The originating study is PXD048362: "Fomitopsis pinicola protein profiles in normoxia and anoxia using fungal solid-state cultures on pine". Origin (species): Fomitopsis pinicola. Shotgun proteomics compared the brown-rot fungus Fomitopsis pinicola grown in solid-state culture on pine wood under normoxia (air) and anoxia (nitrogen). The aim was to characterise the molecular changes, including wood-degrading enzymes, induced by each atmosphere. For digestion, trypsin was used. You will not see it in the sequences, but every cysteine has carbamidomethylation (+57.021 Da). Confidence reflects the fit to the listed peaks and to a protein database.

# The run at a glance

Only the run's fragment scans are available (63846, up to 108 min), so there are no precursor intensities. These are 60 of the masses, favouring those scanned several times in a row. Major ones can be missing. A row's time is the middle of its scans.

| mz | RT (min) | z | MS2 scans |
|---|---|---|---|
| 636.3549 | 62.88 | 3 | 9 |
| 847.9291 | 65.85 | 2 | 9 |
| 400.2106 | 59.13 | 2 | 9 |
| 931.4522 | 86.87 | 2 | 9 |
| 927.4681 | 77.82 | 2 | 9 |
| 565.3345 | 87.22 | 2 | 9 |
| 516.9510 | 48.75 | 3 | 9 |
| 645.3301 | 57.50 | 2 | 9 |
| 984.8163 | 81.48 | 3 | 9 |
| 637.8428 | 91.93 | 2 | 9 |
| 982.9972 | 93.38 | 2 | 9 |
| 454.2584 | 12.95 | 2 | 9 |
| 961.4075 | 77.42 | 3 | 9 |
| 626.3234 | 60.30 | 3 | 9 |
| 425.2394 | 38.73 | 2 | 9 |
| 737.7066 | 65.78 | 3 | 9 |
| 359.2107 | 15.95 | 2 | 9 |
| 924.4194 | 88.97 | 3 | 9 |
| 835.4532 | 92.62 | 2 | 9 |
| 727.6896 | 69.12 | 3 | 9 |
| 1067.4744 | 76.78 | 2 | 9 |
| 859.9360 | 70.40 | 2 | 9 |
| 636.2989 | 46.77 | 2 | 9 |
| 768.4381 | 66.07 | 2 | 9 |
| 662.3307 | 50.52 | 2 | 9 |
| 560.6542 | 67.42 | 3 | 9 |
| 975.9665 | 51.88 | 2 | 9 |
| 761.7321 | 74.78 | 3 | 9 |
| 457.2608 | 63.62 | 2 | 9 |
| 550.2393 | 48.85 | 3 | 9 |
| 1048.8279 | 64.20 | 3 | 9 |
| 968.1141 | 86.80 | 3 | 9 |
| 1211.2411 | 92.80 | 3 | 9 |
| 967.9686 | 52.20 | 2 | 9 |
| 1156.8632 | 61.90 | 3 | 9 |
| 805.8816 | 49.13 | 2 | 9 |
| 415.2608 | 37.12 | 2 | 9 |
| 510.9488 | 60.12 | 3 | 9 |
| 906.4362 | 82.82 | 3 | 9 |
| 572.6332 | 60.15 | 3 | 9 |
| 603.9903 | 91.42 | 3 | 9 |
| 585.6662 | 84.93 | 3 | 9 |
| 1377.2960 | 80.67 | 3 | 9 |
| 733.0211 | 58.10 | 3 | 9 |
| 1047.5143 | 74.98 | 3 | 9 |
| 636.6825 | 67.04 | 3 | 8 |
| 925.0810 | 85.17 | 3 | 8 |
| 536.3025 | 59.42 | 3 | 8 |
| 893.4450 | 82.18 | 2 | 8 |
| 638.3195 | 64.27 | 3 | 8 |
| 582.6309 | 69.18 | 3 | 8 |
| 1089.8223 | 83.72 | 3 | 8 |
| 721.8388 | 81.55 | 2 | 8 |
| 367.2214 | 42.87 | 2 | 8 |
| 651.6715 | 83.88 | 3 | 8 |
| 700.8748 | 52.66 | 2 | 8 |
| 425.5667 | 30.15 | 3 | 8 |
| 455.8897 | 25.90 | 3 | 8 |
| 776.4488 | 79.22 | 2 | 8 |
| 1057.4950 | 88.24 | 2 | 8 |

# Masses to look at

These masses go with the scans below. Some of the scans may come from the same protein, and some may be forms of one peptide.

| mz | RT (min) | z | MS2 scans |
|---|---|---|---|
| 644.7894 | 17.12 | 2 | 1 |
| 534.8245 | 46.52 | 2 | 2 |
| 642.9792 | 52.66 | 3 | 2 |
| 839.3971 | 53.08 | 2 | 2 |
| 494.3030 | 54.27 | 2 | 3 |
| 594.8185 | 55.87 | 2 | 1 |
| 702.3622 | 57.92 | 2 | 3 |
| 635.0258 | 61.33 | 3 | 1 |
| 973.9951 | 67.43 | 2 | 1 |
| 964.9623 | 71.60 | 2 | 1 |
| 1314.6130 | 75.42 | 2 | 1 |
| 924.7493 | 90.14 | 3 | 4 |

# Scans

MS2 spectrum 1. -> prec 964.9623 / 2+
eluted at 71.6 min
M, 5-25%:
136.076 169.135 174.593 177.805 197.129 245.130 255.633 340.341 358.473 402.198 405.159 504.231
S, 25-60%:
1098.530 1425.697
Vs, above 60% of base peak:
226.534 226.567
Assignment: VPFCPMVGSEVYSTEVK [about even]
Protein: RuvB-like helicase (FOMPIDRAFT_1060638, S8FN50, Fomitopsis schrenkii), if the peptide is right
Fragment ions: {"y10": 1098.530, "y13": 1425.697, "b2": 197.129, "b4": 504.231, "a2": 169.135, "PFC internal": 405.159, "immonium Y": 136.076}

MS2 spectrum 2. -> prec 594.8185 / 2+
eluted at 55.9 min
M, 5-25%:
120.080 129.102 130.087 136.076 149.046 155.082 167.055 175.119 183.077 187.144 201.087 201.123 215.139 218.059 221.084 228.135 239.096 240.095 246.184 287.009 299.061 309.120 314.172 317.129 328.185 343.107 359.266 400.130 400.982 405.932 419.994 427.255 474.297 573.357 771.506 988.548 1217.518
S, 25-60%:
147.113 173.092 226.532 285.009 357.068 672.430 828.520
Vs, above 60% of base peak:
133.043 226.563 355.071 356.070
Assignment: EACGVVVDLVK [almost certain]
Protein: RuvB-like helicase (FOMPIDRAFT_1060638, S8FN50, Fomitopsis schrenkii)
Fragment ions: {"y1": 147.113, "y2": 246.184, "y3": 359.266, "y4": 474.297, "y5": 573.357, "y6": 672.430, "y7": 771.506, "y8": 828.520, "y9": 988.548, "b2": 201.087, "y1-H2O": 129.102, "y1-NH3": 130.087, "b2-H2O": 183.077, "b3-H2O": 343.107, "b4-H2O": 400.130, "a2": 173.092, "VVD internal": 314.172, "CGV internal": 317.129, "VDL internal": 328.185, "VVDL internal": 427.255, "immonium C(cam)": 133.043}

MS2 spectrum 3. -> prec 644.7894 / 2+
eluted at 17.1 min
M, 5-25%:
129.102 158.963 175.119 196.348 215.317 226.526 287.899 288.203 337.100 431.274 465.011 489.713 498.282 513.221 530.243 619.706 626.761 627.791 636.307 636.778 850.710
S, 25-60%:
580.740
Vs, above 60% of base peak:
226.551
Assignment: none found

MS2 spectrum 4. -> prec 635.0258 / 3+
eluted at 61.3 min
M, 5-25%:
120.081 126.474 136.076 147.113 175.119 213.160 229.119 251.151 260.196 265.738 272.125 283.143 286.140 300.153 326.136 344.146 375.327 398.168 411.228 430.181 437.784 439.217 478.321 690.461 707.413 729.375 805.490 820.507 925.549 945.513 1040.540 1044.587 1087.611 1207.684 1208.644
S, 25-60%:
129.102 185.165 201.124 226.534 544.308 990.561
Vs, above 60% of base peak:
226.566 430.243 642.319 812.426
Assignment: IVVGDVIYVEANTGAVKR [highly likely]
Protein: RuvB-like helicase (FOMPIDRAFT_1060638, S8FN50, Fomitopsis schrenkii)
Fragment ions: {"y1": 175.119, "y9": 945.513, "y10": 1044.587, "b2": 213.160, "b10": 1087.611, "a2": 185.165, "immonium Y": 136.076}
Another precursor seems to contribute: EVDIGIPDPTGR (2+, m/z 634.83): b2 229.119, b3 344.146, y4 430.243, y6 642.319, y8 812.426, y10 1040.540

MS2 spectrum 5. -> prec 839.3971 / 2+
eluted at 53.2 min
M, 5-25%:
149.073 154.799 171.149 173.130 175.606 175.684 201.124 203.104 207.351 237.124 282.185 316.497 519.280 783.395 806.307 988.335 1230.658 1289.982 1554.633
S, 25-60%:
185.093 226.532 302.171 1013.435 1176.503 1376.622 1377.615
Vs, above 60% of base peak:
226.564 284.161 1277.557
Assignment: TTVVTYDDTYSLGDK [almost certain]
Protein: GH18 domain-containing protein (FOMPIDRAFT_85940, S8EC79, Fomitopsis schrenkii)
Fragment ions: {"y5": 519.280, "y7": 783.395, "y9": 1013.435, "y10": 1176.503, "y11": 1277.557, "y12": 1376.622, "b2": 203.104, "b3": 302.171, "b2-H2O": 185.093, "b3-H2O": 284.161, "TV-CO internal": 173.130, "TV internal": 201.124, "y12 isotope": 1377.615}

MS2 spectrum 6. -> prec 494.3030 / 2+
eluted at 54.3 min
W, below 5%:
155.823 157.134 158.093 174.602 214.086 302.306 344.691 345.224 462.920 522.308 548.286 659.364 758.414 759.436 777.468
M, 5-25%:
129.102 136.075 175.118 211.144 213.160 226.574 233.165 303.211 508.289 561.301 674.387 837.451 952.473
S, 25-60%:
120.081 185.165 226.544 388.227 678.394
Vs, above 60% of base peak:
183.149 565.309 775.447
Assignment: LVPIGYGIR [almost certain]
Protein: Translation elongation factor EF1B beta/delta subunit guanine nucleotide exchange domain-containing protein (FOMPIDRAFT_1024476, S8E160, Fomitopsis schrenkii)
Fragment ions: {"y1": 175.118, "y3": 345.224, "y4": 508.289, "y5": 565.309, "y6": 678.394, "y7": 775.447, "y7(2+)": 388.227, "b2": 213.160, "y1-NH3": 158.093, "y5-NH3": 548.286, "y7-NH3": 758.414, "a2": 185.165, "PI-CO internal": 183.149, "PI internal": 211.144, "immonium Y": 136.075}

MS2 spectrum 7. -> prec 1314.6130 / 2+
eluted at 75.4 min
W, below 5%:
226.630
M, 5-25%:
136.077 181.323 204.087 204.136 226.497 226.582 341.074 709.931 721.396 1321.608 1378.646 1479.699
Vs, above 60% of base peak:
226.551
Assignment: EVYEGEVTELTPTESENPLSGYGK [about even]
Protein: RuvB-like helicase (FOMPIDRAFT_1060638, S8FN50, Fomitopsis schrenkii), if the peptide is right
Fragment ions: {"y2": 204.136, "y7": 721.396, "y13": 1378.646, "y14": 1479.699, "immonium Y": 136.077}

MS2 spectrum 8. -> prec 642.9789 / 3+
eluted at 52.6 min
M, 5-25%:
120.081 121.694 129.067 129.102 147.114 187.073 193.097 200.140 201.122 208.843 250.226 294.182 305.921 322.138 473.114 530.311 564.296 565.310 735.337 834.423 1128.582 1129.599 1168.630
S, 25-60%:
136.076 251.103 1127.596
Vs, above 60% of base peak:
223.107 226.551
Assignment: SYVEGYTPSQADVHVFK [highly likely]
Protein: Translation elongation factor EF1B beta/delta subunit guanine nucleotide exchange domain-containing protein (FOMPIDRAFT_1024476, S8E160, Fomitopsis schrenkii)
Fragment ions: {"y1": 147.114, "y2": 294.182, "y4": 530.311, "y10": 1127.596, "y10(2+)": 564.296, "b2": 251.103, "y1-H2O": 129.102, "a2": 223.107, "EG internal": 187.073, "immonium F": 120.081, "immonium Y": 136.076}

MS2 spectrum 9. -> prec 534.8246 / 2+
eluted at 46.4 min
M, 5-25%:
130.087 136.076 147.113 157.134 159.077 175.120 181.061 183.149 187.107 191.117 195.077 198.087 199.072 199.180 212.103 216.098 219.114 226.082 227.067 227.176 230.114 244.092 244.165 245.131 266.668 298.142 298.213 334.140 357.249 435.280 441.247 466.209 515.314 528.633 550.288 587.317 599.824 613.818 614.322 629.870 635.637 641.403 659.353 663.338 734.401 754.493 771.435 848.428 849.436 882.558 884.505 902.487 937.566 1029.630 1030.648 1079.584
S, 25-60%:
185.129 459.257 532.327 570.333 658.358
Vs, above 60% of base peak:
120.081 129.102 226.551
Assignment: ALLLAGAPGTGK [almost certain]
Protein: RuvB-like helicase (FOMPIDRAFT_1060638, S8FN50, Fomitopsis schrenkii)
Fragment ions: {"y1": 147.113, "y5": 459.257, "y7": 587.317, "y8": 658.358, "y9": 771.435, "b2": 185.129, "b3": 298.213, "y1-H2O": 129.102, "y1-NH3": 130.087, "y2-NH3": 187.107, "y5-H2O": 441.247, "a2": 157.134, "GTG-H2O internal": 198.087, "GTG internal": 216.098}

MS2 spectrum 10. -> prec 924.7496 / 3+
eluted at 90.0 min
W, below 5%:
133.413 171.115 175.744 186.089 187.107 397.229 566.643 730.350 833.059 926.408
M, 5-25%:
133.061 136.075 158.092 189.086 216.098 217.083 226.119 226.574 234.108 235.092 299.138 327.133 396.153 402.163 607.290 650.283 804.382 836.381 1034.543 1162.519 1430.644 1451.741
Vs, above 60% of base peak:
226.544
Assignment: DEDGSIADRWADVEM[+15.9949]TDGWYRIR [about even]; or YYSVFDTTNAQVGIANTQYTNADTN picked at isotope +1 [less likely]
The evidence is split between these peptides.
Protein: BRCA2 OB1 domain-containing protein (DAEQUDRAFT_465445, A0A165TF89, Daedalea quercina), if the peptide is right
Fragment ions (first sequence): {"y5(2+)": 397.229, "y9(2+)": 607.290, "b13": 1430.644, "y1-NH3": 158.092, "a2": 217.083, "immonium Y": 136.075}

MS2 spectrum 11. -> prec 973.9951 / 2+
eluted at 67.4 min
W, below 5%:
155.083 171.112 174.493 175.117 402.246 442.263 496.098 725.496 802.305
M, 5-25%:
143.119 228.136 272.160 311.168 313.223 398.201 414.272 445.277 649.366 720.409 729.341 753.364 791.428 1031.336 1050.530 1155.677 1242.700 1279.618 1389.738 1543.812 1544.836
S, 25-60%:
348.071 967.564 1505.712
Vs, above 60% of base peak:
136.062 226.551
Assignment: GLGLTPEGTASGDAAGFIGQK [highly likely]
Protein: RuvB-like helicase (FOMPIDRAFT_1060638, S8FN50, Fomitopsis schrenkii)
Fragment ions: {"y4": 445.277, "y6": 649.366, "y7": 720.409, "y8": 791.428, "y11": 1050.530, "y14": 1279.618, "y16": 1505.712, "y16(2+)": 753.364, "b2": 171.112, "b3": 228.136, "b5": 442.263, "a2": 143.119, "a5": 414.272, "GLT internal": 272.160}

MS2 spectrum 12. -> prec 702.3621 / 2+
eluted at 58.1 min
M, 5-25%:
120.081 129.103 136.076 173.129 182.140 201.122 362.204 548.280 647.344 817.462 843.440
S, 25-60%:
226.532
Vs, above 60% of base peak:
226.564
Assignment: SIEQEGLVWGASK [highly likely]
Protein: Translation elongation factor EF1B beta/delta subunit guanine nucleotide exchange domain-containing protein (FOMPIDRAFT_1024476, S8E160, Fomitopsis schrenkii)
Fragment ions: {"y4": 362.204, "y5": 548.280, "y6": 647.344, "y8": 817.462, "b2": 201.122, "y1-H2O": 129.103, "a2": 173.129}

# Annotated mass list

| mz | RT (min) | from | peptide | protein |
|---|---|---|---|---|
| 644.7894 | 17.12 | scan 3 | no label | - |
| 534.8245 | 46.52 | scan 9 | ALLLAGAPGTGK | RuvB-like helicase (S8FN50) |
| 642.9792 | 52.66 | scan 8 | SYVEGYTPSQADVHVFK | Translation elongation factor EF1B beta/delta subunit guanine nucleotide exchange domain-containing protein (S8E160) |
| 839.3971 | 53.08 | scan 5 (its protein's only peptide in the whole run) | TTVVTYDDTYSLGDK | GH18 domain-containing protein (S8EC79) (rests on one peptide) |
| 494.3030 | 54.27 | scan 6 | LVPIGYGIR | Translation elongation factor EF1B beta/delta subunit guanine nucleotide exchange domain-containing protein (S8E160) |
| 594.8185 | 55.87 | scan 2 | EACGVVVDLVK | RuvB-like helicase (S8FN50) |
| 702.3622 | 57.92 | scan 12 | SIEQEGLVWGASK | Translation elongation factor EF1B beta/delta subunit guanine nucleotide exchange domain-containing protein (S8E160) |
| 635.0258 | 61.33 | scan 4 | IVVGDVIYVEANTGAVKR | RuvB-like helicase (S8FN50) |
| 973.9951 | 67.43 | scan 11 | GLGLTPEGTASGDAAGFIGQK | RuvB-like helicase (S8FN50) |
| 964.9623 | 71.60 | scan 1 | VPFCPMVGSEVYSTEVK (uncertain) | RuvB-like helicase (S8FN50), if the peptide is right |
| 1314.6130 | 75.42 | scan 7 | EVYEGEVTELTPTESENPLSGYGK (uncertain) | RuvB-like helicase (S8FN50), if the peptide is right |
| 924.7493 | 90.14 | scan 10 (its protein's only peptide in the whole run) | DEDGSIADRWADVEM[+15.9949]TDGWYRIR (uncertain) | BRCA2 OB1 domain-containing protein (A0A165TF89), if the peptide is right (rests on one peptide) |

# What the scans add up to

- Scans 2, 4, 9 and 11: 4 peptides of RuvB-like helicase (FOMPIDRAFT_1060638, S8FN50, Fomitopsis schrenkii). These scans cover residues 37-57, 61-71, 79-90 and 199-216 of its 473 residues. Scans 1 and 7 may belong here too.
- Scans 6, 8 and 12: 3 peptides of Translation elongation factor EF1B beta/delta subunit guanine nucleotide exchange domain-containing protein (FOMPIDRAFT_1024476, S8E160, Fomitopsis schrenkii). These scans cover residues 16-32 and 150-171 of its 211 residues.